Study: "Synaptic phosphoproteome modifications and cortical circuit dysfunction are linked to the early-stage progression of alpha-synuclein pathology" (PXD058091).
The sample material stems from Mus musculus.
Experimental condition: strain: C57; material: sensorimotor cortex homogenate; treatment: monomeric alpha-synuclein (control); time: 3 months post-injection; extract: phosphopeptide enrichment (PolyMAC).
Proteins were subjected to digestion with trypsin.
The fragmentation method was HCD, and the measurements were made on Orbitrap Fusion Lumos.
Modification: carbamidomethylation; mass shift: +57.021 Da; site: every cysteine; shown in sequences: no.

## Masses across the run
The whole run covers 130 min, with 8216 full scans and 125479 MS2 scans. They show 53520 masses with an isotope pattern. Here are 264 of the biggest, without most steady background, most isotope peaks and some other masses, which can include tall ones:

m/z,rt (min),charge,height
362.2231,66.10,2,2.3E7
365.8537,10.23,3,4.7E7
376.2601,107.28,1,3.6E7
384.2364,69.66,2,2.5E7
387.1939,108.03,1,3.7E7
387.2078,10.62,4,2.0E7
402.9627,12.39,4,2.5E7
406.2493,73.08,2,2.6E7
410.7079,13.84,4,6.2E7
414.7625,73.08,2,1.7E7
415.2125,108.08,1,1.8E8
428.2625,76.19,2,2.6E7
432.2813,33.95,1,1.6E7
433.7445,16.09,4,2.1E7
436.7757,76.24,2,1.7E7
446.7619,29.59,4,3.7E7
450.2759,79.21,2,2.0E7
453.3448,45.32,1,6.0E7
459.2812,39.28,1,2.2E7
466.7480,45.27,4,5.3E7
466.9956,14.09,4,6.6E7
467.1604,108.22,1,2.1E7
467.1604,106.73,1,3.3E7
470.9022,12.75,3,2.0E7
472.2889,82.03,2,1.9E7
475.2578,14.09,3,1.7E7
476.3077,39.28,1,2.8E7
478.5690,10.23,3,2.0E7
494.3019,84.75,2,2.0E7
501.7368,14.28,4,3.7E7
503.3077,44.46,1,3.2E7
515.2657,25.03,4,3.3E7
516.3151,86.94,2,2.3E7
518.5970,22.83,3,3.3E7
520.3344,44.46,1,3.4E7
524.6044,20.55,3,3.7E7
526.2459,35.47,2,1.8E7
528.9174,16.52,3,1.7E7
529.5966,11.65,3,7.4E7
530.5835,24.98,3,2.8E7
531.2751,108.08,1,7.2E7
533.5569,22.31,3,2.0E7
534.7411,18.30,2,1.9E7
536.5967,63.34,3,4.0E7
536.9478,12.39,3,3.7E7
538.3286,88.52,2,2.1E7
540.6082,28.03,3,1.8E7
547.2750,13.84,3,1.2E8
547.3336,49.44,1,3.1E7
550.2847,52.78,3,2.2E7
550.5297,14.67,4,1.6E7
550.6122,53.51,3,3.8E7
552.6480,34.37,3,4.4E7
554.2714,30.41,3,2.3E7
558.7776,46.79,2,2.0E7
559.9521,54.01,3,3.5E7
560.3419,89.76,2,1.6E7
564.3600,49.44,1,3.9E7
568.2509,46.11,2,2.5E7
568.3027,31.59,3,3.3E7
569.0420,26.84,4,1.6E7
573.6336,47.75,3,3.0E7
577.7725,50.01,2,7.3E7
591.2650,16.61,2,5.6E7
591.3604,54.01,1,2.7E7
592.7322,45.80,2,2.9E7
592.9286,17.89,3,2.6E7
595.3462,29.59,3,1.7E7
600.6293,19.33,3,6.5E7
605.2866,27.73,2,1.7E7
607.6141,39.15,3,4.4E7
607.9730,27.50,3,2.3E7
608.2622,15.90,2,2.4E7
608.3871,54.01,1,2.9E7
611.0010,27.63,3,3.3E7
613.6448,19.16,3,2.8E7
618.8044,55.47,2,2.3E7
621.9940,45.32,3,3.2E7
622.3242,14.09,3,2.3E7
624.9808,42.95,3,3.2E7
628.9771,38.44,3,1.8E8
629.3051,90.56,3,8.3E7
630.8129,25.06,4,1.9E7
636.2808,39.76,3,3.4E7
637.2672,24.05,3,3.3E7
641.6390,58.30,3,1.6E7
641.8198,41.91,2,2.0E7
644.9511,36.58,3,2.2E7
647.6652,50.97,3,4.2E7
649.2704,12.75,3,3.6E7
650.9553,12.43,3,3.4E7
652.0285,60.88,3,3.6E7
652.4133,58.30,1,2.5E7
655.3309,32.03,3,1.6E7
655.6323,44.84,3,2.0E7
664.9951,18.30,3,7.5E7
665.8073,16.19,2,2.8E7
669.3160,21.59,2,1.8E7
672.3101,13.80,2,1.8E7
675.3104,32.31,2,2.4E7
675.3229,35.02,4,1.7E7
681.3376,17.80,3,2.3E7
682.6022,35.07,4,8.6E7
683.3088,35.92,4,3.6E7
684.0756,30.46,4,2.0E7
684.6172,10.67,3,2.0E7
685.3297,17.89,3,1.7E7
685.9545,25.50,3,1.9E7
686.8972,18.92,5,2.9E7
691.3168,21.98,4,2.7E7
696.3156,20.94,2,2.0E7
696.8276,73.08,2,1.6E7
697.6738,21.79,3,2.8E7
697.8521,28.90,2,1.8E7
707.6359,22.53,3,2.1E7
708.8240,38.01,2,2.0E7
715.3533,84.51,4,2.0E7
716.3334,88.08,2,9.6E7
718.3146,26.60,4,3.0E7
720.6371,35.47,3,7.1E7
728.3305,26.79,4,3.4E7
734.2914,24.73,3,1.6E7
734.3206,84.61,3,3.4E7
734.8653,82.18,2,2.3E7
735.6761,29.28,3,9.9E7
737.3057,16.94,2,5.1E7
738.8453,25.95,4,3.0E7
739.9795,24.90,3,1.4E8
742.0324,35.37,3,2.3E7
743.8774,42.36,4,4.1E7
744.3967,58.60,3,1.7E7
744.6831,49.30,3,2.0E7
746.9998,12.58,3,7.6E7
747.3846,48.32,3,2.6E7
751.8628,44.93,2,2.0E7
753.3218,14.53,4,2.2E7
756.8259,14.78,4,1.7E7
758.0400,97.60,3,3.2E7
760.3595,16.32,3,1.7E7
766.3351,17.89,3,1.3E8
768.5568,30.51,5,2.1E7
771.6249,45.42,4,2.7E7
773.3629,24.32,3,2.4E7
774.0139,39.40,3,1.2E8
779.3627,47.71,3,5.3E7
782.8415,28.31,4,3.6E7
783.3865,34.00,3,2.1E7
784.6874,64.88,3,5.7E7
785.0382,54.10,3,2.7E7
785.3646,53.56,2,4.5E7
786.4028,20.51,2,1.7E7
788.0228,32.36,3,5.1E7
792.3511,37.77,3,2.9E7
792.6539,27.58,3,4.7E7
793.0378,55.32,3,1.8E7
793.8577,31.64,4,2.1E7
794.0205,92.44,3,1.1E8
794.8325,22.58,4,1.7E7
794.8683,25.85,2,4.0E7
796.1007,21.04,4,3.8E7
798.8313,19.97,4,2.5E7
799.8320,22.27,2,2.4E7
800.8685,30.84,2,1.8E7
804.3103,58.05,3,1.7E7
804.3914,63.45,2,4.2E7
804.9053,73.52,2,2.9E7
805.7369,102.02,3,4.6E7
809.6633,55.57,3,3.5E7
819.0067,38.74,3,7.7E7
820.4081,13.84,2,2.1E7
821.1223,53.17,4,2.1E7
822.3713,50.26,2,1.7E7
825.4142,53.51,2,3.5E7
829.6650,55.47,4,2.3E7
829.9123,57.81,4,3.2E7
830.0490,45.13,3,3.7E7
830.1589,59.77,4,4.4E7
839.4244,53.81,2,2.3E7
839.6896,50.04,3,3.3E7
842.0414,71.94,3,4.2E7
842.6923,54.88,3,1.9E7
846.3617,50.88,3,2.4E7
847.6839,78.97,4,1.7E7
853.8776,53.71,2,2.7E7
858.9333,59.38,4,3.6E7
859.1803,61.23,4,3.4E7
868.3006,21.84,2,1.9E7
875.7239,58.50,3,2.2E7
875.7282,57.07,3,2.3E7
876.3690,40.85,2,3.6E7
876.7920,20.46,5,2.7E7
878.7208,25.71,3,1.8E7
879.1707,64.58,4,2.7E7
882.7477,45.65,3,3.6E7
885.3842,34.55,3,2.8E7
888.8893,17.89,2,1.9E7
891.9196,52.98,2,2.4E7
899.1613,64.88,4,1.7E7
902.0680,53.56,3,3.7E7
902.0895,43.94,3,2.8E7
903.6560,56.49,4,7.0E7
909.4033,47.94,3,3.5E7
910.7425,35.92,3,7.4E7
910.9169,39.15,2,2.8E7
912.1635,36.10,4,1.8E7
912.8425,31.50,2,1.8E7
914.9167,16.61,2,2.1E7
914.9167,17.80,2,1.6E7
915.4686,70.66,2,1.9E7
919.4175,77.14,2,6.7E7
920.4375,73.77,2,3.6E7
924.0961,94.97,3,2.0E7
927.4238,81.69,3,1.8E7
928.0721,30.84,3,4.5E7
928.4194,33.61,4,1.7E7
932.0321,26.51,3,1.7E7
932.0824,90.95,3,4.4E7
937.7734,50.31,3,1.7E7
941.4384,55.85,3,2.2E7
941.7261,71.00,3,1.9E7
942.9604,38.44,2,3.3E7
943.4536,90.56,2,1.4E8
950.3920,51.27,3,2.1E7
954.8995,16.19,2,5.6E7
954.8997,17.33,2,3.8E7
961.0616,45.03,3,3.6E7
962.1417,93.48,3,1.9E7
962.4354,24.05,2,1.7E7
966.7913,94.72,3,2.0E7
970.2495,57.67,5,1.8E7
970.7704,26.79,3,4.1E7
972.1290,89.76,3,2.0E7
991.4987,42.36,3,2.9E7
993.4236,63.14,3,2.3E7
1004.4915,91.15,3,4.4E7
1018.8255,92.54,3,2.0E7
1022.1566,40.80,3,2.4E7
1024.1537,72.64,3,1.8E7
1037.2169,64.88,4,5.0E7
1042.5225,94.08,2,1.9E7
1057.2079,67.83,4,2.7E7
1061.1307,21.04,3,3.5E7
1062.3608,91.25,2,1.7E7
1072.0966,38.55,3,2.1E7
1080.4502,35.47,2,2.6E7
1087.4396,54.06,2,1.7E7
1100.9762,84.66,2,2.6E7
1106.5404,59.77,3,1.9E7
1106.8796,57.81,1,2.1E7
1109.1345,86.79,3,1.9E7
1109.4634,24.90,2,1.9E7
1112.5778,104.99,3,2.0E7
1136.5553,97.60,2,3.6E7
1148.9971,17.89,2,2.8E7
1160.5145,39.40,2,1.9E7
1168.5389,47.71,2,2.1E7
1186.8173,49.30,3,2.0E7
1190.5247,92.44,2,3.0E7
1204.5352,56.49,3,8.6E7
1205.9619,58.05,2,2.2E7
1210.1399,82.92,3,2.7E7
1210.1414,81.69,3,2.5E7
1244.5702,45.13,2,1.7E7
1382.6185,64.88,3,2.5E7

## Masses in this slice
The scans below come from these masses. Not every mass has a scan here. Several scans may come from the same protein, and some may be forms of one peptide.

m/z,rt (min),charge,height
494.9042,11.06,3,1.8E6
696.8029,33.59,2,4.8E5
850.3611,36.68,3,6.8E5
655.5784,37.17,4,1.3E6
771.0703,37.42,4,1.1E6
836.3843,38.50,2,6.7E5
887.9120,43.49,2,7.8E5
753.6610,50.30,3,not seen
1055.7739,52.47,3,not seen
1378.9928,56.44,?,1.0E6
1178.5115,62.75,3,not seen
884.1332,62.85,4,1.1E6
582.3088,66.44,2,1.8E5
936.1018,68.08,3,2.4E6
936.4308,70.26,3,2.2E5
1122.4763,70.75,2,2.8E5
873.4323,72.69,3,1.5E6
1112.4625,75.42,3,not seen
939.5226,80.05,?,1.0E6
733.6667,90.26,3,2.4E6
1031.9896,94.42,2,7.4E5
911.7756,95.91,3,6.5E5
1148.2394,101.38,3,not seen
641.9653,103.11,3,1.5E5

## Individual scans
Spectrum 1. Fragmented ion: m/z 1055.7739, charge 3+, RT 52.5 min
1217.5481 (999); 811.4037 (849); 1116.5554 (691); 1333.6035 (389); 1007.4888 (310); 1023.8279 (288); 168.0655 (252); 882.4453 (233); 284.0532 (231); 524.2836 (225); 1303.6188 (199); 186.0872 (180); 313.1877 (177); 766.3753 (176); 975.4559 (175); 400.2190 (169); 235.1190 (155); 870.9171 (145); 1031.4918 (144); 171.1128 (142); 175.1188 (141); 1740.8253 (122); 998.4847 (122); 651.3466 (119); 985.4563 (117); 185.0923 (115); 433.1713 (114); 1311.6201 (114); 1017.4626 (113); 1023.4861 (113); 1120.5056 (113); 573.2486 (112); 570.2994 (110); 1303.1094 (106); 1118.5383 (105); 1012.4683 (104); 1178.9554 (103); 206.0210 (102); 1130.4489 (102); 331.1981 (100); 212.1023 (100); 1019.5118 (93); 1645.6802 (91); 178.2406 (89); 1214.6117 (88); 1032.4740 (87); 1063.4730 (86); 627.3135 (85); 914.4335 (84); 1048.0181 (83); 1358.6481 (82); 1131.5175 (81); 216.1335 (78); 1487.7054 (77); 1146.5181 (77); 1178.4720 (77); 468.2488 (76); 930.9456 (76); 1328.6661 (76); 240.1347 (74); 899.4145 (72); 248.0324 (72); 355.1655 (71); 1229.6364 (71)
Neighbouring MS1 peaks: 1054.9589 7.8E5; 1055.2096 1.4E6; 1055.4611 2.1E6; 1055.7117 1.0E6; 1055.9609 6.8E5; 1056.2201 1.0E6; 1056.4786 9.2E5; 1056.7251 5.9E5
Annotation: 766.3753 = y6, 400.2190 = y3-NH3, 1031.4918 = y8, 171.1128 = b2, 175.1188 = y1, 651.3466 = y5, 1645.6802 = y14-H3PO4, 1146.5181 = y9, 1178.4720 = y20-H3PO4^2, 468.2488 = b5-NH3
Putative peptide: GLKEGINPGYDDYADS[Phospho]DEDQHDAYLER, good, 85%
From: FACT complex subunit SSRP1 (Ssrp1, Q08943)

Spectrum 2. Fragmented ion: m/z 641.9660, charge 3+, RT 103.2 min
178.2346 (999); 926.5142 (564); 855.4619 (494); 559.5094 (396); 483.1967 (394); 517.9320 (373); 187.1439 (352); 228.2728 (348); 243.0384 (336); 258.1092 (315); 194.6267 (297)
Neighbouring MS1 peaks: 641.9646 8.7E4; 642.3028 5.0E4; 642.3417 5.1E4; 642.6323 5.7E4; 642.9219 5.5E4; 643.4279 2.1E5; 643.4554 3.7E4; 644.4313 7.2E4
Annotation: 926.5142 = b9, 855.4619 = b8, 243.0384 = y2, 258.1092 = int. EAG
Putative peptide: TPMGLLLEALGQEQEAGS[Phospho], tentative, 60%
From: PRA1 family protein 2 (Praf2, Q9JIG8), if the peptide is right

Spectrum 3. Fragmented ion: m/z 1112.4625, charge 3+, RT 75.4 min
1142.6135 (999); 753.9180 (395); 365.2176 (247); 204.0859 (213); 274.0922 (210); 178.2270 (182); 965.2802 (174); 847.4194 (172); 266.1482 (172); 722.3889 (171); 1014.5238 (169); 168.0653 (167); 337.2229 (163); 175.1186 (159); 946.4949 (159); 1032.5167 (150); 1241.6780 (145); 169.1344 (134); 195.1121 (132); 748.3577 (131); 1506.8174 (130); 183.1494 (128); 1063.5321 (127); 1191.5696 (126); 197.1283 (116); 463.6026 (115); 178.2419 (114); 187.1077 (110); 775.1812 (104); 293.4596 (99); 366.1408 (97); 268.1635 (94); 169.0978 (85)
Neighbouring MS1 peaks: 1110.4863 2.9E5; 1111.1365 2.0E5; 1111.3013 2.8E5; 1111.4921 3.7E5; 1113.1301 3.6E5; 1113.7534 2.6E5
Annotation: 1142.6135 = y11, 753.9180 = y15^2, 365.2176 = int. PPAV, 847.4194 = y8, 266.1482 = int. PPA, 175.1186 = y1, 946.4949 = y9, 1241.6780 = y12, 748.3577 = y7, 1506.8174 = y15, 268.1635 = int. PAV
Putative peptide: CYS[Phospho]VQEPS[Phospho]EDSEEEPPAVPVVVAESQSAR, speculative, 25%; CYS[Phospho]VQEPSEDS[Phospho]EEEPPAVPVVVAESQSAR, speculative, 20%; CY[Phospho]S[Phospho]VQEPSEDSEEEPPAVPVVVAESQSAR, speculative, 15%; CYSVQEPS[Phospho]EDS[Phospho]EEEPPAVPVVVAESQSAR, speculative, 10%
The doubt is over which residue is modified.
From: Serine/threonine-protein kinase LMTK1 (Aatk, Q80YE4), if the peptide is right

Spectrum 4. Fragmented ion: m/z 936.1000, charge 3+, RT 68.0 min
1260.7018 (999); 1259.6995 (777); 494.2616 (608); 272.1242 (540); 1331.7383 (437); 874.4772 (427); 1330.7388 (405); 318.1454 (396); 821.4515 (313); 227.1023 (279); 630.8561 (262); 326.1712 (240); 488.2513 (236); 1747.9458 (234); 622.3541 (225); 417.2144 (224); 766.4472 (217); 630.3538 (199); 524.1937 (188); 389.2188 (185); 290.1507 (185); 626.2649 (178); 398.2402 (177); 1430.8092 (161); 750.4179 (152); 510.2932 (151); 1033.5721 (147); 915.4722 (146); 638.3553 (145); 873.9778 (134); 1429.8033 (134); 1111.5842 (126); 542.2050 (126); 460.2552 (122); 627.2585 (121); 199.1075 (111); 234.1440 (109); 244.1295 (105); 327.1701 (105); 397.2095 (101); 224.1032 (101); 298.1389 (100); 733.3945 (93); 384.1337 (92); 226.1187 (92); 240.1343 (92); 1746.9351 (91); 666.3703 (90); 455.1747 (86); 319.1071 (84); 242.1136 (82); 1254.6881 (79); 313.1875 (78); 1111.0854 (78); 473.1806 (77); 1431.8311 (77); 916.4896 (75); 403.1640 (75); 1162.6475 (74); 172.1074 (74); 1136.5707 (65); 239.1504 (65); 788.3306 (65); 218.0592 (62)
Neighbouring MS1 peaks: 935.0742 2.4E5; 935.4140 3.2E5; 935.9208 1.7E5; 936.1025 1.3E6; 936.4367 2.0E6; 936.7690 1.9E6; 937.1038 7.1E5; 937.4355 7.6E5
Annotation: 1260.7018 = y11 M+1, 1259.6995 = y11, 494.2616 = y4, 272.1242 = b3, 1331.7383 = y12 M+1, 1330.7388 = y12, 318.1454 = int. VMS, 821.4515 = y7, 630.8561 = y11^2 M+1, 326.1712 = int. PEV, 488.2513 = int. PGYVA, 622.3541 = y5, 417.2144 = int. PGYV, 630.3538 = y11^2, 389.2188 = int. KPY, 1430.8092 = y13 M+1, 750.4179 = y6, 510.2932 = int. PEVLA, 638.3553 = int. PEVLAQ, 873.9778 = y16^2, 1429.8033 = y13, 199.1075 = y3^2, 234.1440 = y2, 244.1295 = a3, 397.2095 = y3, 298.1389 = int. APE, 733.3945 = y6-NH3, 1746.9351 = y16, 313.1875 = int. LAQ, 403.1640 = b4, 1162.6475 = y10
Putative peptide: GDVMSTACGT[Phospho]PGYVAPEVLAQKPYSK, tentative, 45%; GDVMST[Phospho]ACGTPGYVAPEVLAQKPYSK, speculative, 25%; GDVMS[Phospho]TACGTPGYVAPEVLAQKPYSK, speculative, 25%
The doubt is over which residue is modified.
From: calcium/calmodulin-dependent protein kinase (Camk1d, Q3UH04)

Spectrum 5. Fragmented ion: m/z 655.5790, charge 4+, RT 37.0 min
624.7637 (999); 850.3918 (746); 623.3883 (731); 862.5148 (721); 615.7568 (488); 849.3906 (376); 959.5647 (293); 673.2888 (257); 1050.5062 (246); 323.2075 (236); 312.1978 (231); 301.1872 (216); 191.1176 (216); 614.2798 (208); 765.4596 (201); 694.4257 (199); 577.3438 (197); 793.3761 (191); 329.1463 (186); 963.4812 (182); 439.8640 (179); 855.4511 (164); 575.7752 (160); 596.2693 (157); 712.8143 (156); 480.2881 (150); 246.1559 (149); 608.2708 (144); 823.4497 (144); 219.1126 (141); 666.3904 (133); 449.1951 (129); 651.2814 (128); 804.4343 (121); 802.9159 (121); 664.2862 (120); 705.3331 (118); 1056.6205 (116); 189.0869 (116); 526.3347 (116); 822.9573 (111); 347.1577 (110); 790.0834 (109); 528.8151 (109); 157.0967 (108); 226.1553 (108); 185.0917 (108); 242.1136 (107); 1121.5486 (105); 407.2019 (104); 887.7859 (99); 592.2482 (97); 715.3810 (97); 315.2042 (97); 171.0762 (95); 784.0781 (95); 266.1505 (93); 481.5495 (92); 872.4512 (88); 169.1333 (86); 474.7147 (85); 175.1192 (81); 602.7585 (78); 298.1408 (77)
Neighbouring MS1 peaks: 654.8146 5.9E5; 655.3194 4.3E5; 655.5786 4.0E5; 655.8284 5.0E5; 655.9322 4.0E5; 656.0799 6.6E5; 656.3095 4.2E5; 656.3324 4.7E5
Annotation: 623.3883 = y6, 862.5148 = y9, 959.5647 = y10, 323.2075 = int. PPK, 312.1978 = y6^2, 301.1872 = y3, 191.1176 = a2, 765.4596 = y8, 694.4257 = y7, 577.3438 = y12^2, 480.2881 = y10^2, 219.1126 = b2, 1056.6205 = y11, 526.3347 = y5, 528.8151 = y11^2, 266.1505 = int. APP, 298.1408 = int. PAE
Putative peptide: FAPPAESGS[Phospho]PSKETPPPPAAPPKPGK, tentative, 45%; FAPPAESGSPSKET[Phospho]PPPPAAPPKPGK, speculative, 20%; FAPPAESGSPS[Phospho]KETPPPPAAPPKPGK, speculative, 10%; FAPPAES[Phospho]GSPSKETPPPPAAPPKPGK, speculative, 10%
The doubt is over which residue is modified.
From: Ras association (RalGDS/AF-6) and pleckstrin homology domains 1 (Raph1, F2Z3U3)
Likely also present: TSASIGSLCADAR [z=2] - 175.1192 = y1, 189.0869 = b2, 246.1559 = y2, 347.1577 = b4, 592.2482 = y5, 705.3331 = y6, 849.3906 = y8

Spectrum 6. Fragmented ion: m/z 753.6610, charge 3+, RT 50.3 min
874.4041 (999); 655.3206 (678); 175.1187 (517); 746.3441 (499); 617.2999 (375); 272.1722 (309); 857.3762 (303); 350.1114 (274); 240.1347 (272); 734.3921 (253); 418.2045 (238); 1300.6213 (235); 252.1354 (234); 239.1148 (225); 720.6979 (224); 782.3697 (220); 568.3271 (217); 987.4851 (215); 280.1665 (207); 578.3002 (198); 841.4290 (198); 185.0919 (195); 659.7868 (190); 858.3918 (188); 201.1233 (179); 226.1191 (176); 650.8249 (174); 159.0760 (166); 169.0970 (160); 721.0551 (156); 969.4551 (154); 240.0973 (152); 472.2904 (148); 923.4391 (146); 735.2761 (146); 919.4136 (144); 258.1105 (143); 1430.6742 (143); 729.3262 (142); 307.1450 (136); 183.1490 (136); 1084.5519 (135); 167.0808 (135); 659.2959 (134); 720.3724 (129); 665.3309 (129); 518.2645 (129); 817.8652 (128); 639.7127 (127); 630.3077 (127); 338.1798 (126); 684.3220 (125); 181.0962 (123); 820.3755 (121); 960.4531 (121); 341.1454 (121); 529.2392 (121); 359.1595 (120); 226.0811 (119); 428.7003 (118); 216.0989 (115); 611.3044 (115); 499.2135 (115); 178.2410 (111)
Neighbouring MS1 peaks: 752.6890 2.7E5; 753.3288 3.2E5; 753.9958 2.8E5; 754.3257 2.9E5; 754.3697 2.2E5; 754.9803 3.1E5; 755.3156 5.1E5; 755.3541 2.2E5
Annotation: 874.4041 = y7, 175.1187 = y1, 746.3441 = y6, 617.2999 = y5, 857.3762 = y7-NH3, 240.1347 = b3-H2O, 418.2045 = y3, 1300.6213 = y11-H3PO4, 987.4851 = y8, 650.8249 = y11-H3PO4^2, 159.0760 = b2, 529.2392 = y4-NH3, 428.7003 = y7-H2O^2, 499.2135 = b6-H2O
Putative peptide: ASVGDSSQEFS[Phospho]PIQEAQQDR, good, 85%
From: AP-4 complex accessory subunit RUSC2 (Rusc2, Q80U22)

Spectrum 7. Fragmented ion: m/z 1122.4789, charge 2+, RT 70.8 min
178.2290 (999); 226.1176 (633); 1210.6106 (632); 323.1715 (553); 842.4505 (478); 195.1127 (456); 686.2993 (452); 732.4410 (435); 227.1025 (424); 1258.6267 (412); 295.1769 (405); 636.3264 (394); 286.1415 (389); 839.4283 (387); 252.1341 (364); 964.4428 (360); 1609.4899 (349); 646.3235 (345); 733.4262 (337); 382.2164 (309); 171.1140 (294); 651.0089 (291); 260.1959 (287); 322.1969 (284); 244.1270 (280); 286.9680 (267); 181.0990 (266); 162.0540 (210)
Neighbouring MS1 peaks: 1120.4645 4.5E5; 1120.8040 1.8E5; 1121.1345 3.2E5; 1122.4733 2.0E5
Annotation: 732.4410 = y6, 286.1415 = b3, 171.1140 = b2, 260.1959 = y2
Putative peptide: AVDSGYDTENYES[Phospho]PEFVLK via the M+1 peak, speculative, 30%; AVDSGYDTENY[Phospho]ESPEFVLK via the M+1 peak, speculative, 5%
The doubt is over which residue is modified.
From: Serine/threonine-protein kinase LMTK1 (Aatk, Q80YE4), if the peptide is right

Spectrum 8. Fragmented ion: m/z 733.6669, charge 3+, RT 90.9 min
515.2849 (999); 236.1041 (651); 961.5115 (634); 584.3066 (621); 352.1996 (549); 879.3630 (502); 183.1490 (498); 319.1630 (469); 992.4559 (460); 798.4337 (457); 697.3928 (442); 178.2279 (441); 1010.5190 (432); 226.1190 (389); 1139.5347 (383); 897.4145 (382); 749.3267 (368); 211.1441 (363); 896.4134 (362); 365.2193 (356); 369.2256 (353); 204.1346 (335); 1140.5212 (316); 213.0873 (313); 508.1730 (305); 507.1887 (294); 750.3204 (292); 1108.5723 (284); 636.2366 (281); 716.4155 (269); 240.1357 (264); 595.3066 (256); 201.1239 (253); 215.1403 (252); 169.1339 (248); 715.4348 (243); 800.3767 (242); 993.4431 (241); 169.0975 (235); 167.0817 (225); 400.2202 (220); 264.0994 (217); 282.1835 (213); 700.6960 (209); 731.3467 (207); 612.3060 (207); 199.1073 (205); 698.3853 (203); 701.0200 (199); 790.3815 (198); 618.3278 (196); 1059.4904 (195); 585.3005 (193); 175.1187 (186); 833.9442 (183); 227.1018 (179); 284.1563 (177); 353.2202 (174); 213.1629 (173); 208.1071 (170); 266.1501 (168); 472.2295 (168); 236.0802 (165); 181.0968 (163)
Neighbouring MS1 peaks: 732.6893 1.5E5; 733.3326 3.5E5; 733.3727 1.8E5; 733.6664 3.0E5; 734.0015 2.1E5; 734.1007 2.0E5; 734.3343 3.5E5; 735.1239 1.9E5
Annotation: 515.2849 = y5, 961.5115 = y9-H3PO4, 584.3066 = y6-H3PO4, 879.3630 = b7, 319.1630 = y3, 992.4559 = b8, 798.4337 = y8-H3PO4, 697.3928 = y7-H3PO4, 226.1190 = b2-H2O, 1139.5347 = b9, 897.4145 = y8 M+1, 749.3267 = int. PMYDEI, 896.4134 = y8, 204.1346 = y2, 750.3204 = b6, 1108.5723 = y10-H3PO4, 636.2366 = int. PMYDE, 400.2202 = y4-H2O, 1059.4904 = y9, 227.1018 = b2-NH3, 472.2295 = b4
Putative peptide: DKPMYDEIFYTLS[Phospho]PVDGK via the M+1 peak, firm, 98%
From: EH domain-containing protein 3 (Ehd3, Q9QXY6)

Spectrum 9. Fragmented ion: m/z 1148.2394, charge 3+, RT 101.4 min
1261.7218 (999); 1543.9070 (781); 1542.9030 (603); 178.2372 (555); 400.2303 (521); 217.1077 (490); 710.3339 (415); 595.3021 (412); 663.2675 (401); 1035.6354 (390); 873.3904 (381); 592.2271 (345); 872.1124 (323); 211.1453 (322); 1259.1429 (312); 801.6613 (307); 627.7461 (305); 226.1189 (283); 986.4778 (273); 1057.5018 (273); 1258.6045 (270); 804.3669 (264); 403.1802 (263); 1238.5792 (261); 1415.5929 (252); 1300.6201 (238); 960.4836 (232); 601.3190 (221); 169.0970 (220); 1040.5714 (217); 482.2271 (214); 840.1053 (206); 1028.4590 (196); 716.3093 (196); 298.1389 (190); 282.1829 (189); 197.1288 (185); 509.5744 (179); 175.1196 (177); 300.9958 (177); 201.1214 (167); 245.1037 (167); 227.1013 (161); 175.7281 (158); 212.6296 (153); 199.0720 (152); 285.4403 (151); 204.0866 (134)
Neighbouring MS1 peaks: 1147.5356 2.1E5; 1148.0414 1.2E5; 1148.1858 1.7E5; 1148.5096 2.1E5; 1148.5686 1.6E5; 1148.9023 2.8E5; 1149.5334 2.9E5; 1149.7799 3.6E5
Annotation: 1261.7218 = y13, 1543.9070 = y16 M+1, 1542.9030 = y16, 400.2303 = y4, 1035.6354 = y11, 175.1196 = y1, 199.0720 = b2-NH3
Putative peptide: TNS[Phospho]ICDGAAAAAAAAAAASGFPLAPEPAALLAVPGAR, tentative, 45%; T[Phospho]NSICDGAAAAAAAAAAASGFPLAPEPAALLAVPGAR, speculative, 15%
The doubt is over which residue is modified.
From: F-box only protein 41 (Fbxo41, Q6NS60), if the peptide is right

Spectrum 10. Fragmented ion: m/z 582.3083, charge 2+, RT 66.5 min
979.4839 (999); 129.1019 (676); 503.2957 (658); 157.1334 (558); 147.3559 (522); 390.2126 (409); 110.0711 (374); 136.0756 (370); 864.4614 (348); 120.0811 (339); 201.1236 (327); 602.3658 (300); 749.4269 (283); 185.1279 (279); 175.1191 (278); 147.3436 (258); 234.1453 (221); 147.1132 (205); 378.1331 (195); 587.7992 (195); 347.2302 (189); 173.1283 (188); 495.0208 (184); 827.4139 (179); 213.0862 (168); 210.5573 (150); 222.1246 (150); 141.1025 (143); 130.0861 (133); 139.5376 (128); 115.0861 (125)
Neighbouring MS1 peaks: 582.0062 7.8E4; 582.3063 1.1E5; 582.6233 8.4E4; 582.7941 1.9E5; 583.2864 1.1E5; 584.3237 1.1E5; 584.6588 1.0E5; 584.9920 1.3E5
Annotation: 979.4839 = y9, 503.2957 = y5, 157.1334 = a2, 390.2126 = y4, 864.4614 = y8, 120.0811 = immonium F, 602.3658 = y6, 749.4269 = y7, 185.1279 = b2, 175.1191 = y1, 378.1331 = int. DDF
Putative peptide: ALDDFVLGSAR, firm, 99%
From: PRA1 family protein 2 (Praf2, Q9JIG8)

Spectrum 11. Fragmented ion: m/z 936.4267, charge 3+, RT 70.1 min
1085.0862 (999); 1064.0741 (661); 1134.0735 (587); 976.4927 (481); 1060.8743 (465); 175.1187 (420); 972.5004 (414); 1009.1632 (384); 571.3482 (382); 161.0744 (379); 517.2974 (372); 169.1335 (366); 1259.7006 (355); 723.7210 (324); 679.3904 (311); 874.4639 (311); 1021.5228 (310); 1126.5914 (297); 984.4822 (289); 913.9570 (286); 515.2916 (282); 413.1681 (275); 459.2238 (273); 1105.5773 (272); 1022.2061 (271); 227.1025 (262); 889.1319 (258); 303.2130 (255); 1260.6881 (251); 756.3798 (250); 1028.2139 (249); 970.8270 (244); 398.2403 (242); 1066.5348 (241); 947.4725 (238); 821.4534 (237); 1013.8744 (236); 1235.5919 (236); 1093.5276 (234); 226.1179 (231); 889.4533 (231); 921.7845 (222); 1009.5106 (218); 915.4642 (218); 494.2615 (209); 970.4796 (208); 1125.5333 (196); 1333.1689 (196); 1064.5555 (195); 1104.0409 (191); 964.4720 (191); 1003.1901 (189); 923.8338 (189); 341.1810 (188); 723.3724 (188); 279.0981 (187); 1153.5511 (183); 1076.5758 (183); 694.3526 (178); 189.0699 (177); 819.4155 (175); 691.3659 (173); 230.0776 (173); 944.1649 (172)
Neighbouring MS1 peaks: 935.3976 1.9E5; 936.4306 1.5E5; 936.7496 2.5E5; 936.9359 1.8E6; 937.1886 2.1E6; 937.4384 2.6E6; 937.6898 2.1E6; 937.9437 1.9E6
Annotation: 1259.7006 = y11, 984.4822 = y18-NH3^2, 913.9570 = y16^2, 821.4534 = y7, 494.2615 = y4, 964.4720 = y17^2
Putative peptide: GDVMSTACGTPGY[Phospho]VAPEVLAQKPYSK via the M+1 peak, tentative, 60%
From: calcium/calmodulin-dependent protein kinase (Camk1d, Q3UH04), if the peptide is right

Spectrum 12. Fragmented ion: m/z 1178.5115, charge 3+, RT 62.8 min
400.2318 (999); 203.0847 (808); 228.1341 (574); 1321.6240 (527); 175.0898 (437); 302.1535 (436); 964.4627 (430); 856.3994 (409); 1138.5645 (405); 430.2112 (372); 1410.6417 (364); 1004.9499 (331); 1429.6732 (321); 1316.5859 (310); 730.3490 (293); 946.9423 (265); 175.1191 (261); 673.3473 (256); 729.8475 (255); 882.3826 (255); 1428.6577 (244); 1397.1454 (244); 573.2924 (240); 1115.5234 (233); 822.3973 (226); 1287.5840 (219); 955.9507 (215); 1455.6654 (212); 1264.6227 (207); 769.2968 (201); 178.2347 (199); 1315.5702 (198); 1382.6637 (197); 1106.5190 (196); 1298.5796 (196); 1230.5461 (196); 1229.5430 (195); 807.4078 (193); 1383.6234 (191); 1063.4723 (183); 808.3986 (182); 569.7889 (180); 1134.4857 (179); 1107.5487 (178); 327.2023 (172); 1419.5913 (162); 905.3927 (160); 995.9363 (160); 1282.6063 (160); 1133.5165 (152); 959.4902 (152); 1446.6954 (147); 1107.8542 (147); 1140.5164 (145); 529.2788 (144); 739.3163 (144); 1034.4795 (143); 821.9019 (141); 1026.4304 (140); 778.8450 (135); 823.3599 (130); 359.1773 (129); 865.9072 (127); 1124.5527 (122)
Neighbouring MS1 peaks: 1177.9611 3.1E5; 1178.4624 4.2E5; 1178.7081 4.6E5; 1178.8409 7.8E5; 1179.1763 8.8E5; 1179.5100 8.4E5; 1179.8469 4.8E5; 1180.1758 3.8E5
Annotation: 400.2318 = y3, 203.0847 = b2, 228.1341 = int. VQ, 1321.6240 = y13-H3PO4, 175.0898 = a2, 302.1535 = b3, 964.4627 = y8-H3PO4, 430.2112 = b4, 1410.6417 = b13-H2O, 1429.6732 = b13 M+1, 730.3490 = y14-H3PO4^2 M+1, 175.1191 = y1, 673.3473 = y6-H3PO4, 729.8475 = y14-H3PO4^2, 1428.6577 = b13, 1287.5840 = a12, 1315.5702 = b12, 327.2023 = int. VQV, 1419.5913 = y13, 905.3927 = y17-H3PO4^2, 529.2788 = b5, 778.8450 = y14^2, 359.1773 = int. MVQ
Putative peptide: AMVQVSDQTMHSIPTS[Phospho]PSHGSAAAYQGFS[Phospho]PQR, good, 90%
From: Pleckstrin homology domain containing, family A member 5 (Plekha5, E9Q6H8)

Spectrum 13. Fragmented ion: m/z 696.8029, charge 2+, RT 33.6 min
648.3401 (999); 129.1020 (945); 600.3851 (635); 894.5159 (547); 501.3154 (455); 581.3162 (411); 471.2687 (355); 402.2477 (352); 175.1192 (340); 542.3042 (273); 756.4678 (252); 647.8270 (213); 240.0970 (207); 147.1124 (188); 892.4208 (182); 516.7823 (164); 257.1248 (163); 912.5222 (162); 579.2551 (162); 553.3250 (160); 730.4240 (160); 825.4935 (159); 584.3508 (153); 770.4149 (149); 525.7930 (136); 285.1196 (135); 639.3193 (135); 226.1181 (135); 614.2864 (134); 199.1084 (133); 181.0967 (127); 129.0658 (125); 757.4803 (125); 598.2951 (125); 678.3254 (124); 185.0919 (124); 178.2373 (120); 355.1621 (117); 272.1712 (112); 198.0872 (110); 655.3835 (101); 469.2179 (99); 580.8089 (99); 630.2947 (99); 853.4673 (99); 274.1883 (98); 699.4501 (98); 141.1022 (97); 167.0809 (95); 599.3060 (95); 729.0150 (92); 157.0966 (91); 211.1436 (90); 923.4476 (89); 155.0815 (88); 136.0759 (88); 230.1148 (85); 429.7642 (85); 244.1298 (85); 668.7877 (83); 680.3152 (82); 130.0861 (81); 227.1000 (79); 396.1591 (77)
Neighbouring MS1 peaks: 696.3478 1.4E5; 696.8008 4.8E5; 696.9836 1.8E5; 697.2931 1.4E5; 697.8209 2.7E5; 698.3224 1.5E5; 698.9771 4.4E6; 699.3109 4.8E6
Annotation: 600.3851 = y5, 501.3154 = y4, 402.2477 = y3, 175.1192 = y1, 756.4678 = y7, 912.5222 = y9-H3PO4, 825.4935 = y8-H3PO4, 285.1196 = b4-H3PO4, 129.0658 = b2, 198.0872 = b3-H3PO4, 274.1883 = y2, 699.4501 = y6
Putative peptide: GAS[Phospho]SSS[Phospho]GVVVQVR, fair, 65%; GASS[Phospho]SS[Phospho]GVVVQVR, speculative, 25%; GAS[Phospho]SS[Phospho]SGVVVQVR, speculative, 5%
The doubt is over which residue is modified.
From: Protein stum homolog (Stum, Q0VBF8)

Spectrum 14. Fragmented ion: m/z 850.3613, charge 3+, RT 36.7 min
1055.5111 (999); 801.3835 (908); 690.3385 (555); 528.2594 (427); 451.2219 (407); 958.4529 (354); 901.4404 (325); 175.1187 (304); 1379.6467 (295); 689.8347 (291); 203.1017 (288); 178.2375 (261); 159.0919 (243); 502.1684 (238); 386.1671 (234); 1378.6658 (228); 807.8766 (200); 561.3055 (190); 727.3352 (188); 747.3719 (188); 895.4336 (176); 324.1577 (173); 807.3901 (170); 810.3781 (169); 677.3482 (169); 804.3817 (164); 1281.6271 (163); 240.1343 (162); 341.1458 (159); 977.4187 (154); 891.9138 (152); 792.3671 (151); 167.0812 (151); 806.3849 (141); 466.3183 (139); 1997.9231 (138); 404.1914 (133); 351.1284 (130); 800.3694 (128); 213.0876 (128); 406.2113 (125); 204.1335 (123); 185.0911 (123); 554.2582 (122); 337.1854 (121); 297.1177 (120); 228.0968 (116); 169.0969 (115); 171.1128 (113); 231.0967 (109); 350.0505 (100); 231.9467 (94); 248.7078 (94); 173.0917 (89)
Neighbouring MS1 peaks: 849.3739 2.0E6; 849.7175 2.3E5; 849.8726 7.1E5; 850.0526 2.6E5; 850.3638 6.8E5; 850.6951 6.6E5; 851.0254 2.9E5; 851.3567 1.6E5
Annotation: 1055.5111 = y11, 690.3385 = y6, 528.2594 = y11^2, 451.2219 = y9^2, 958.4529 = y10, 901.4404 = y9, 175.1187 = y1, 689.8347 = y14^2, 386.1671 = b5-H3PO4, 1378.6658 = y14, 561.3055 = y5, 747.3719 = y7, 324.1577 = int. PPE, 804.3817 = y8, 1281.6271 = y13, 240.1343 = int. APA, 341.1458 = int. PGGE, 167.0812 = int. PS-H2O, 185.0911 = int. PS, 554.2582 = b7-H3PO4, 337.1854 = int. APAP, 169.0969 = int. AP, 173.0917 = int. TA
Putative peptide: S[Phospho]SGTAPAPAS[Phospho]PSPPEPGPGGEAESVR, speculative, 20%; SS[Phospho]GTAPAPAS[Phospho]PSPPEPGPGGEAESVR, speculative, 15%; SSGT[Phospho]APAPAS[Phospho]PSPPEPGPGGEAESVR, speculative, 15%; S[Phospho]SGTAPAPASPS[Phospho]PPEPGPGGEAESVR, speculative, 10%
The doubt is over which residue is modified.
From: Spastin (Spast, Q9QYY8), if the peptide is right

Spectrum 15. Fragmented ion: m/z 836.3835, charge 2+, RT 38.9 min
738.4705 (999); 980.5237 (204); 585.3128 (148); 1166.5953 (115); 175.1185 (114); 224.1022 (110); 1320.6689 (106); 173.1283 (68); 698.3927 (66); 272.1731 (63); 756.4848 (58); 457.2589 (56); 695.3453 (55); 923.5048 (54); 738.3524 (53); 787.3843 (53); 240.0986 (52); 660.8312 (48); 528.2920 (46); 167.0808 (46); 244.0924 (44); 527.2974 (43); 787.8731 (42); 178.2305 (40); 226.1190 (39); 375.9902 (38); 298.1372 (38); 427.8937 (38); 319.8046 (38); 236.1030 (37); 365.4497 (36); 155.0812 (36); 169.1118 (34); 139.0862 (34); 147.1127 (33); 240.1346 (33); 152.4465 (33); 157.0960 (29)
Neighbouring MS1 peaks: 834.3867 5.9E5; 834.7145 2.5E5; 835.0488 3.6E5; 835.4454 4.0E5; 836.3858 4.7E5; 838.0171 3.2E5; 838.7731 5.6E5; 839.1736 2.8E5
Annotation: 980.5237 = y11, 585.3128 = y7, 1166.5953 = y13, 175.1185 = y1, 1320.6689 = y15, 698.3927 = y8, 272.1731 = y2, 457.2589 = y5, 695.3453 = y16-H3PO4^2, 923.5048 = y10, 787.3843 = precursor-H3PO4^2, 660.8312 = y15^2, 528.2920 = y6, 167.0808 = b2-H2O, 244.0924 = int. GGE, 157.0960 = a2
Putative peptide: PSS[Phospho]PGGEGPQLGAAGGPR, fair, 80%; PS[Phospho]SPGGEGPQLGAAGGPR, speculative, 20%
The doubt is over which residue is modified.
From: Spire type actin nucleation factor 1 (Spire1, A0A5H1ZRL1)

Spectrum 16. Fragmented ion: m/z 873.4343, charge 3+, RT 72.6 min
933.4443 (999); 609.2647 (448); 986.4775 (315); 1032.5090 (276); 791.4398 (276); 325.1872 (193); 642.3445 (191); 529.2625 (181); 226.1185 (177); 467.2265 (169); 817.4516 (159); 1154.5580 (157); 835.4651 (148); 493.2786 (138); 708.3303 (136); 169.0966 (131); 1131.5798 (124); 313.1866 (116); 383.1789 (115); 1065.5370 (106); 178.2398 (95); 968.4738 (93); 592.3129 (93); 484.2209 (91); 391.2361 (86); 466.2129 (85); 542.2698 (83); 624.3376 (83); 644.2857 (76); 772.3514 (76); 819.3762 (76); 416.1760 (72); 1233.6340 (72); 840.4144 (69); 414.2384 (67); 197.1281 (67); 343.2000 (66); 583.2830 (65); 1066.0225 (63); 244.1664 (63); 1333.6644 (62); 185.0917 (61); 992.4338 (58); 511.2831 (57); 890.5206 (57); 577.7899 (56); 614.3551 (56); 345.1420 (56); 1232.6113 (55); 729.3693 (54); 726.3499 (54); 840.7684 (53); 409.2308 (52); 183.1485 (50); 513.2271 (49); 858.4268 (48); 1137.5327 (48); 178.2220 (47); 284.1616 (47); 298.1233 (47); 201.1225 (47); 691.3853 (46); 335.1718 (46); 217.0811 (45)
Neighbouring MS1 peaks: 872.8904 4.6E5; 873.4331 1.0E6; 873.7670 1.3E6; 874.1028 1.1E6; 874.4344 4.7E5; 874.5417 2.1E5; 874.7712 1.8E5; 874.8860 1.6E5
Annotation: 933.4443 = y8, 609.2647 = y5, 986.4775 = b9, 1032.5090 = y9, 325.1872 = b3-H2O, 642.3445 = b6, 529.2625 = b5, 226.1185 = int. QP, 467.2265 = y8^2, 1154.5580 = b11, 835.4651 = y8-H3PO4, 708.3303 = y6, 169.0966 = int. PA, 1131.5798 = y10, 313.1866 = y3-H3PO4, 1065.5370 = b10-H2O, 968.4738 = b9-H2O, 624.3376 = b6-H2O, 819.3762 = y7-NH3, 416.1760 = int. TQAD, 840.4144 = b8-H2O, 414.2384 = b4, 197.1281 = b2-H2O, 343.2000 = b3, 244.1664 = y2, 1333.6644 = y12, 511.2831 = y5-H3PO4, 345.1420 = int. SEQ, 1232.6113 = y11, 729.3693 = b7, 840.7684 = precursor-H3PO4^3, 858.4268 = b8, 1137.5327 = b11-NH3, 201.1225 = int. IS, 217.0811 = int. SE
Putative peptide: LTQADISEQPAMTTVVPQVPTS[Phospho]PK, firm, 98%
From: Ras association (RalGDS/AF-6) and pleckstrin homology domains 1 (Raph1, F2Z3U3)

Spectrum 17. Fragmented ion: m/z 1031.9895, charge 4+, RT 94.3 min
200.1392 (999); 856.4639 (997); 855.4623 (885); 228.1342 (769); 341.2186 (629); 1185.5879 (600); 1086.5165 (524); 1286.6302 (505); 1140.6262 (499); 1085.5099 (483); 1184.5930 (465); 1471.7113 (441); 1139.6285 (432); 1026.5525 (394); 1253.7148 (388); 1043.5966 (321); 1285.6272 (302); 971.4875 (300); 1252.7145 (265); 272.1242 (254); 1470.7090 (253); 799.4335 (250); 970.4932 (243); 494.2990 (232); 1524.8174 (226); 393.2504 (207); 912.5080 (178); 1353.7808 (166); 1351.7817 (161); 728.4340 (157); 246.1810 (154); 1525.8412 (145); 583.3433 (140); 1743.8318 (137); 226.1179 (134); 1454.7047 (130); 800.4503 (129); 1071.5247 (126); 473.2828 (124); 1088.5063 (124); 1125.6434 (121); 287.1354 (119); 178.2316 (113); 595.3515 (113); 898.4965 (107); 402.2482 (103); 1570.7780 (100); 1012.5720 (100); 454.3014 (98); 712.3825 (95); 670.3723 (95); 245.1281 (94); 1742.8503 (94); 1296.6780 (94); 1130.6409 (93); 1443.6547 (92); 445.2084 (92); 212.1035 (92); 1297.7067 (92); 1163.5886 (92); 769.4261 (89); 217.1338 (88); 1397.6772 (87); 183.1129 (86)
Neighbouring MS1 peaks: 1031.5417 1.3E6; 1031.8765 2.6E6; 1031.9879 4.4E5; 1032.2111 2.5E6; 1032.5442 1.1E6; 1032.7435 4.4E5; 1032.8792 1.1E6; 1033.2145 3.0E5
Annotation: 1043.5966 = y11, 728.4340 = y8, 800.4503 = y17-H2O^2, 473.2828 = y5, 402.2482 = y4, 1130.6409 = y12
Putative peptide: S[Phospho]SQGSSMEIDPQATEPGQLRPDDSLTVSSPFAAAIAGAVR via the M+1 peak, speculative, 10%; SSQGS[Phospho]SMEIDPQATEPGQLRPDDSLTVSSPFAAAIAGAVR via the M+1 peak, speculative, 10%; SSQGSS[Phospho]MEIDPQATEPGQLRPDDSLTVSSPFAAAIAGAVR via the M+1 peak, speculative, 5%; SSQGSSMEIDPQATEPGQLRPDDSLTVSS[Phospho]PFAAAIAGAVR via the M+1 peak, speculative, 5%
The doubt is over which residue is modified.
From: SH3 and multiple ankyrin repeat domains protein 2 (Shank2, Q80Z38), if the peptide is right

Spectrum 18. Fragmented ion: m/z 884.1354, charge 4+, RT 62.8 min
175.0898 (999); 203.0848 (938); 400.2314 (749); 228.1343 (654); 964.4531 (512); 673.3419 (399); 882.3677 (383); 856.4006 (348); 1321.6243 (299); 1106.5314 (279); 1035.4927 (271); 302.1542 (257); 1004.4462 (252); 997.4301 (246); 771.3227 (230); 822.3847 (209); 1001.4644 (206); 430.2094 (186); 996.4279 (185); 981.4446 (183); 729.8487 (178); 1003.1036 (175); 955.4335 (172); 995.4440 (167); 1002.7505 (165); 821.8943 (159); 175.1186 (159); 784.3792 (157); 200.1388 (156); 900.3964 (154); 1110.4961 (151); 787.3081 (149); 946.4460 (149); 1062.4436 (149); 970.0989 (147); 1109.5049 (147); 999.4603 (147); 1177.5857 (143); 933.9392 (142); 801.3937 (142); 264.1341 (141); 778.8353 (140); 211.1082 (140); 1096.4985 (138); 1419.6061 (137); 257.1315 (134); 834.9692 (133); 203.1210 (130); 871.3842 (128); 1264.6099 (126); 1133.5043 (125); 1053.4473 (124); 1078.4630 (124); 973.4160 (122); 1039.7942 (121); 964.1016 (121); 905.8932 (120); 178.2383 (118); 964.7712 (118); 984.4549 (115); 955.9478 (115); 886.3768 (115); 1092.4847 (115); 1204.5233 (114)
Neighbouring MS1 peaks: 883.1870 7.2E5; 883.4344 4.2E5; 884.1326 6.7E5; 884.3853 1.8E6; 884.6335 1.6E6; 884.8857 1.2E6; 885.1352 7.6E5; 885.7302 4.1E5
Same neutral mass as scan 12, in a different charge state and at about the same time. Shared peaks include scan 12's b2, b3, b4, y1, y3, y13 and y14^2.
Annotation: 175.0898 = a2, 203.0848 = b2, 400.2314 = y3, 228.1343 = int. VQ, 964.4531 = y8-H3PO4, 673.3419 = y6-H3PO4, 882.3677 = y7-NH3, 1321.6243 = y13-H3PO4, 1106.5314 = y10-H3PO4, 1035.4927 = y9-H3PO4, 302.1542 = b3, 1004.4462 = y19-H3PO4^2, 771.3227 = y6, 430.2094 = b4, 729.8487 = y14-H3PO4^2, 821.8943 = y16-H3PO4^2, 175.1186 = y1, 200.1388 = int. VQ-CO, 1062.4436 = y8, 1177.5857 = y11-H3PO4, 801.3937 = y7-H3PO4, 778.8353 = y14^2, 1419.6061 = y13, 1264.6099 = y12-H3PO4, 1053.4473 = y19^2, 973.4160 = y26^3, 1204.5233 = y10
Putative peptide: AMVQVSDQTMHSIPTS[Phospho]PSHGSAAAYQGFS[Phospho]PQR, fair, 80%; AMVQVSDQTMHSIPT[Phospho]SPSHGSAAAYQGFS[Phospho]PQR, speculative, 10%
The doubt is over which residue is modified.
From: Pleckstrin homology domain containing, family A member 5 (Plekha5, E9Q6H8)

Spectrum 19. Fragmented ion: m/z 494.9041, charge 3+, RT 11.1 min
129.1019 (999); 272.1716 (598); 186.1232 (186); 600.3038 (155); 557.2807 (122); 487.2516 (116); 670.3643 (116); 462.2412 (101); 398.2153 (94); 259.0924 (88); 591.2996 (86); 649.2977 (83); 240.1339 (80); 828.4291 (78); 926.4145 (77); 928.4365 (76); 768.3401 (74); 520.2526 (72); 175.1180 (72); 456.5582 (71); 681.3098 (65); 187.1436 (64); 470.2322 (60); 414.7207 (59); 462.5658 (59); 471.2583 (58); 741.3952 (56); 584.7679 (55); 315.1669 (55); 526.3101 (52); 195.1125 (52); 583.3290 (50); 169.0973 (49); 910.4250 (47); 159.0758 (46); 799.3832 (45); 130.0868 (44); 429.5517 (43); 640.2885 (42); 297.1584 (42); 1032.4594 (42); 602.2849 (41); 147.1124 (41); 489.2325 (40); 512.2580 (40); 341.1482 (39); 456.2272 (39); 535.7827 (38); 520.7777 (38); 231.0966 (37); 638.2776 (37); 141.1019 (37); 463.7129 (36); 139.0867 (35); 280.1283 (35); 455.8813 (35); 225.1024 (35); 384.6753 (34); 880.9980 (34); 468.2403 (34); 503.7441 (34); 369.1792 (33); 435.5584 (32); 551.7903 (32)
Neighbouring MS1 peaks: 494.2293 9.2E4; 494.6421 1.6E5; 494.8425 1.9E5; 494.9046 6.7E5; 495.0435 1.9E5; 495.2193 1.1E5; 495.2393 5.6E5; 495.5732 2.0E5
Annotation: 272.1716 = y2, 186.1232 = b2, 600.3038 = y12-H3PO4^2, 557.2807 = b12-H3PO4^2, 670.3643 = y7-H3PO4, 462.2412 = precursor-H3PO4^3, 398.2153 = y4-H3PO4, 259.0924 = int. EE, 649.2977 = y12^2, 828.4291 = y9-H3PO4, 926.4145 = y9, 768.3401 = y7, 520.2526 = y10^2, 175.1180 = y1, 681.3098 = y6, 414.7207 = y9-H3PO4^2, 471.2583 = y10-H3PO4^2, 741.3952 = y8-H3PO4, 584.7679 = y11^2, 315.1669 = b3, 526.3101 = y5-H3PO4, 583.3290 = y6-H3PO4, 169.0973 = b2-NH3, 159.0758 = int. SA, 640.2885 = y12-H2O^2, 297.1584 = b3-H2O, 489.2325 = precursor-NH3^3, 535.7827 = y11-H3PO4^2, 231.0966 = int. EE-CO, 463.7129 = y9^2, 384.6753 = y7^2
Putative peptide: GKEELSASGKGS[Phospho]PR, firm, 99%
From: Apoptosis-inducing factor 3 (Aifm3, Q3TY86)

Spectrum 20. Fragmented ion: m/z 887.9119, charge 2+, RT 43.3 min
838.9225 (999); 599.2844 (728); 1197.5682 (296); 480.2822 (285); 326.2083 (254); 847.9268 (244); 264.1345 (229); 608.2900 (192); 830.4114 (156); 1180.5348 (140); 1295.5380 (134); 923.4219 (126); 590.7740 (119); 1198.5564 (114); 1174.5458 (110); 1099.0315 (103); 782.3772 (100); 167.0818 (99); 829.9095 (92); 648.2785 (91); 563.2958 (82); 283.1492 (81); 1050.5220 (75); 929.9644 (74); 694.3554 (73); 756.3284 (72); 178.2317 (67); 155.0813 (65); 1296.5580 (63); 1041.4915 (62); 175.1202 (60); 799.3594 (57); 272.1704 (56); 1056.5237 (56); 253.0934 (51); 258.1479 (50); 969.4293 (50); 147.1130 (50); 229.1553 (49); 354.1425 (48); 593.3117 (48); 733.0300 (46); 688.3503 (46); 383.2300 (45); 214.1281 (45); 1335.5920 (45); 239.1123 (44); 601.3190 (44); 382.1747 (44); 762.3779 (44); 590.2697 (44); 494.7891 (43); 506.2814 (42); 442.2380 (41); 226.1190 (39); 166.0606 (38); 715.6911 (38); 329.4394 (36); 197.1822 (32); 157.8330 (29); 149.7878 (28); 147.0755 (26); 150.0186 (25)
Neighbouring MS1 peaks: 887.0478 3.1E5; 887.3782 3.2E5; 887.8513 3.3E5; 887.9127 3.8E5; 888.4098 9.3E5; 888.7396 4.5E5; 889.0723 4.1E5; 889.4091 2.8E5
Annotation: 838.9225 = precursor-H3PO4^2, 599.2844 = b11-H3PO4^2, 1197.5682 = b11-H3PO4, 480.2822 = y5, 326.2083 = y3, 1295.5380 = b11, 648.2785 = b11^2, 283.1492 = b3-H3PO4, 756.3284 = b7-H3PO4, 155.0813 = int. PG, 229.1553 = y2, 383.2300 = y4, 214.1281 = b2
Putative peptide: RGS[Phospho]QESELRGDPGPPL, tentative, 55%; RGSQES[Phospho]ELRGDPGPPL, speculative, 30%
The doubt is over which residue is modified.
From: calcium/calmodulin-dependent protein kinase (Camk1d, Q3UH04)

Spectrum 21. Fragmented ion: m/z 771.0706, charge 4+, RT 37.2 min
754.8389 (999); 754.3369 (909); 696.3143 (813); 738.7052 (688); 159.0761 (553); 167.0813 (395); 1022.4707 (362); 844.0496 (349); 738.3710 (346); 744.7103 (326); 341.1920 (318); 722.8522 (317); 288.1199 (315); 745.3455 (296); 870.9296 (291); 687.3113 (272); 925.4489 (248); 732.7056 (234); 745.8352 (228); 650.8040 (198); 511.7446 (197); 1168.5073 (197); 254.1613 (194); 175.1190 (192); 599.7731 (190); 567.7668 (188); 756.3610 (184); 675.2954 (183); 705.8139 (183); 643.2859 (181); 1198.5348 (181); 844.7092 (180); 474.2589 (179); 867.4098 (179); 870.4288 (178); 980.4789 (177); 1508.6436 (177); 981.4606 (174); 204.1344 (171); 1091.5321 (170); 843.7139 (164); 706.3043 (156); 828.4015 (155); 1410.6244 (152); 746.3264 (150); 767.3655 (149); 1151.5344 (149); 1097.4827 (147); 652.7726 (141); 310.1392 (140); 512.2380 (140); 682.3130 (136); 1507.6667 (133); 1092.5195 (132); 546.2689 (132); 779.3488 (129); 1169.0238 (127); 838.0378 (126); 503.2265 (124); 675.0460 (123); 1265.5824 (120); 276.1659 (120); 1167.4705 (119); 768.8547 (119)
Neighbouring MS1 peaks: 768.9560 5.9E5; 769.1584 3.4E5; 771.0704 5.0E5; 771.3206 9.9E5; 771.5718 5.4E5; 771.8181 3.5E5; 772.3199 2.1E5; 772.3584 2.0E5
Annotation: 754.8389 = y14-H3PO4^2 M+1, 754.3369 = y14-H3PO4^2, 159.0761 = b2, 844.0496 = y22^3, 341.1920 = y3, 288.1199 = b3, 1168.5073 = y20^2, 599.7731 = y11-H3PO4^2, 705.8139 = y13-H3PO4^2, 1198.5348 = y11-H3PO4, 204.1344 = y2, 1410.6244 = y13-H3PO4, 1097.4827 = y10-H3PO4, 310.1392 = int. PPD, 682.3130 = y6-NH3, 1507.6667 = y14-H3PO4, 546.2689 = int. PPHDV
Putative peptide: TGEPS[Phospho]PPHDVLHEPPDTVS[Phospho]DDDKDHGK, fair, 75%; TGEPS[Phospho]PPHDVLHEPPDT[Phospho]VSDDDKDHGK, speculative, 15%
The doubt is over which residue is modified.
From: RalA-binding protein 1 (Ralbp1, Q62172)

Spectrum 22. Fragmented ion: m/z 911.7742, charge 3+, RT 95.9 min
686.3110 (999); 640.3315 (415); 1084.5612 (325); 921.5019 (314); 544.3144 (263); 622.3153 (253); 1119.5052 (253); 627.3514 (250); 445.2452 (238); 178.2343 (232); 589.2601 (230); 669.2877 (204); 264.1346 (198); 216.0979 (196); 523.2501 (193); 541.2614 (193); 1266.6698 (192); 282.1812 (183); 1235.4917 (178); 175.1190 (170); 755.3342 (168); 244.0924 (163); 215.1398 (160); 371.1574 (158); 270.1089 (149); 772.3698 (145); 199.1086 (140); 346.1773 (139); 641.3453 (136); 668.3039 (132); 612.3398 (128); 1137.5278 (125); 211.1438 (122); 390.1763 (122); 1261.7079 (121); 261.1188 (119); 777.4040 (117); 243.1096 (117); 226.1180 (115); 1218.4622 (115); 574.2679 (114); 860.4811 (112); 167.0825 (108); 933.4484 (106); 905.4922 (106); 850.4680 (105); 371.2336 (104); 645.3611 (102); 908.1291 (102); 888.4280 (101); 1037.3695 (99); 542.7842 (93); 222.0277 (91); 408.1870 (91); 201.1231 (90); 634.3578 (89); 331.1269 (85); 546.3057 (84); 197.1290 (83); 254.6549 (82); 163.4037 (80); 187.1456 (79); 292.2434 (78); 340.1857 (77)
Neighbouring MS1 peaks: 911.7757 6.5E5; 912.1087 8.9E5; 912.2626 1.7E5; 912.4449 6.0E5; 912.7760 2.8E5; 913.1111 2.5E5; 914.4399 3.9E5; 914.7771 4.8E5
Annotation: 686.3110 = y7, 640.3315 = b7, 1084.5612 = b11, 921.5019 = b10, 544.3144 = int. PLAYV, 622.3153 = b7-H2O, 445.2452 = int. PLAY, 589.2601 = y6, 669.2877 = y7-NH3, 216.0979 = int. SQ, 523.2501 = b6-H2O, 541.2614 = b6, 1266.6698 = b13-H2O, 282.1812 = int. PLA, 1235.4917 = y12, 755.3342 = y8-H3PO4, 244.0924 = y2-NH3, 215.1398 = int. TL, 371.1574 = b4, 270.1089 = b3, 199.1086 = int. TP, 668.3039 = y7-H2O, 612.3398 = a7, 1137.5278 = y12-H3PO4, 211.1438 = int. PL, 261.1188 = y2, 243.1096 = y2-H2O, 1218.4622 = y12-NH3, 850.4680 = b9, 645.3611 = int. PLAYVT, 201.1231 = int. VT, 331.1269 = y3-NH3, 197.1290 = int. VP, 187.1456 = int. TL-CO
Putative peptide: GPDTGLVPLAYVTLTPTPSS[Phospho]PPGSSQN, tentative, 45%; GPDTGLVPLAYVTLTPT[Phospho]PSSPPGSSQN, speculative, 35%; GPDTGLVPLAYVTLTPTPS[Phospho]SPPGSSQN, speculative, 5%
The doubt is over which residue is modified.
From: a variant or close relative of AP-4 complex accessory subunit RUSC2 (Rusc2, Q80U22)

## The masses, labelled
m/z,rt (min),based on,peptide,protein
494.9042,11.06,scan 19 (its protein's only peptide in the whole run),GKEELSASGKGS[Phospho]PR,Aifm3 (rests on one peptide)
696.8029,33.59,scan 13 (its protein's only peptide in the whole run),GAS[Phospho]SSS[Phospho]GVVVQVR (site uncertain),Stum (rests on one peptide)
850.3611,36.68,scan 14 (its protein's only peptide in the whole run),S[Phospho]SGTAPAPAS[Phospho]PSPPEPGPGGEAESVR (only a guess),"Spast, if the peptide is right (rests on one peptide)"
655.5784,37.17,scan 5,FAPPAESGS[Phospho]PSKETPPPPAAPPKPGK (site uncertain),Raph1
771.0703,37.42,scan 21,TGEPS[Phospho]PPHDVLHEPPDTVS[Phospho]DDDKDHGK (site uncertain),Ralbp1
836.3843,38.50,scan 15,PSS[Phospho]PGGEGPQLGAAGGPR (site uncertain),Spire1
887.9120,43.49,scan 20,RGS[Phospho]QESELRGDPGPPL (site uncertain),Camk1d
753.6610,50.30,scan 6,ASVGDSSQEFS[Phospho]PIQEAQQDR,Rusc2
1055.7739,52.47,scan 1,GLKEGINPGYDDYADS[Phospho]DEDQHDAYLER,Ssrp1
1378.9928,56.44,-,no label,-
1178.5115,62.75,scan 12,AMVQVSDQTMHSIPTS[Phospho]PSHGSAAAYQGFS[Phospho]PQR,Plekha5
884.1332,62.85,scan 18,AMVQVSDQTMHSIPTS[Phospho]PSHGSAAAYQGFS[Phospho]PQR (site uncertain),Plekha5
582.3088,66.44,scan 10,ALDDFVLGSAR,Praf2
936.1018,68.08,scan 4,GDVMSTACGT[Phospho]PGYVAPEVLAQKPYSK (site uncertain),Camk1d
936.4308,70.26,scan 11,GDVMSTACGTPGY[Phospho]VAPEVLAQKPYSK via the M+1 peak (uncertain),"Camk1d, if the peptide is right"
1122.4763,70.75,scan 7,AVDSGYDTENYES[Phospho]PEFVLK via the M+1 peak (only a guess),"Aatk, if the peptide is right"
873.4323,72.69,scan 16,LTQADISEQPAMTTVVPQVPTS[Phospho]PK,Raph1
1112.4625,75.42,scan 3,CYS[Phospho]VQEPS[Phospho]EDSEEEPPAVPVVVAESQSAR (only a guess),"Aatk, if the peptide is right"
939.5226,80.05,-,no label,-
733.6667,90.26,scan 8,DKPMYDEIFYTLS[Phospho]PVDGK via the M+1 peak,Ehd3
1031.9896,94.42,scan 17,S[Phospho]SQGSSMEIDPQATEPGQLRPDDSLTVSSPFAAAIAGAVR via the M+1 peak (only a guess),"Shank2, if the peptide is right"
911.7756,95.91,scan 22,GPDTGLVPLAYVTLTPTPSS[Phospho]PPGSSQN (site uncertain),a variant or close relative of Rusc2
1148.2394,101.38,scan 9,TNS[Phospho]ICDGAAAAAAAAAAASGFPLAPEPAALLAVPGAR (only a guess),"Fbxo41, if the peptide is right"
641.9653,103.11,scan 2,TPMGLLLEALGQEQEAGS[Phospho] (uncertain),"Praf2, if the peptide is right"

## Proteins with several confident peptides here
- Scans 4 and 20: 2 peptides of calcium/calmodulin-dependent protein kinase (Camk1d, Q3UH04). These scans cover residues 175-200 and 347-362 of its 362 residues. Scan 11 may belong here too.
- Scans 5 and 16: 2 peptides of Ras association (RalGDS/AF-6) and pleckstrin homology domains 1 (Raph1, F2Z3U3). These scans cover residues 1019-1044 and 1148-1171 of its 1266 residues.
- Scans 6 and 22: 2 peptides of AP-4 complex accessory subunit RUSC2 (Rusc2, Q80U22) or of its close relatives.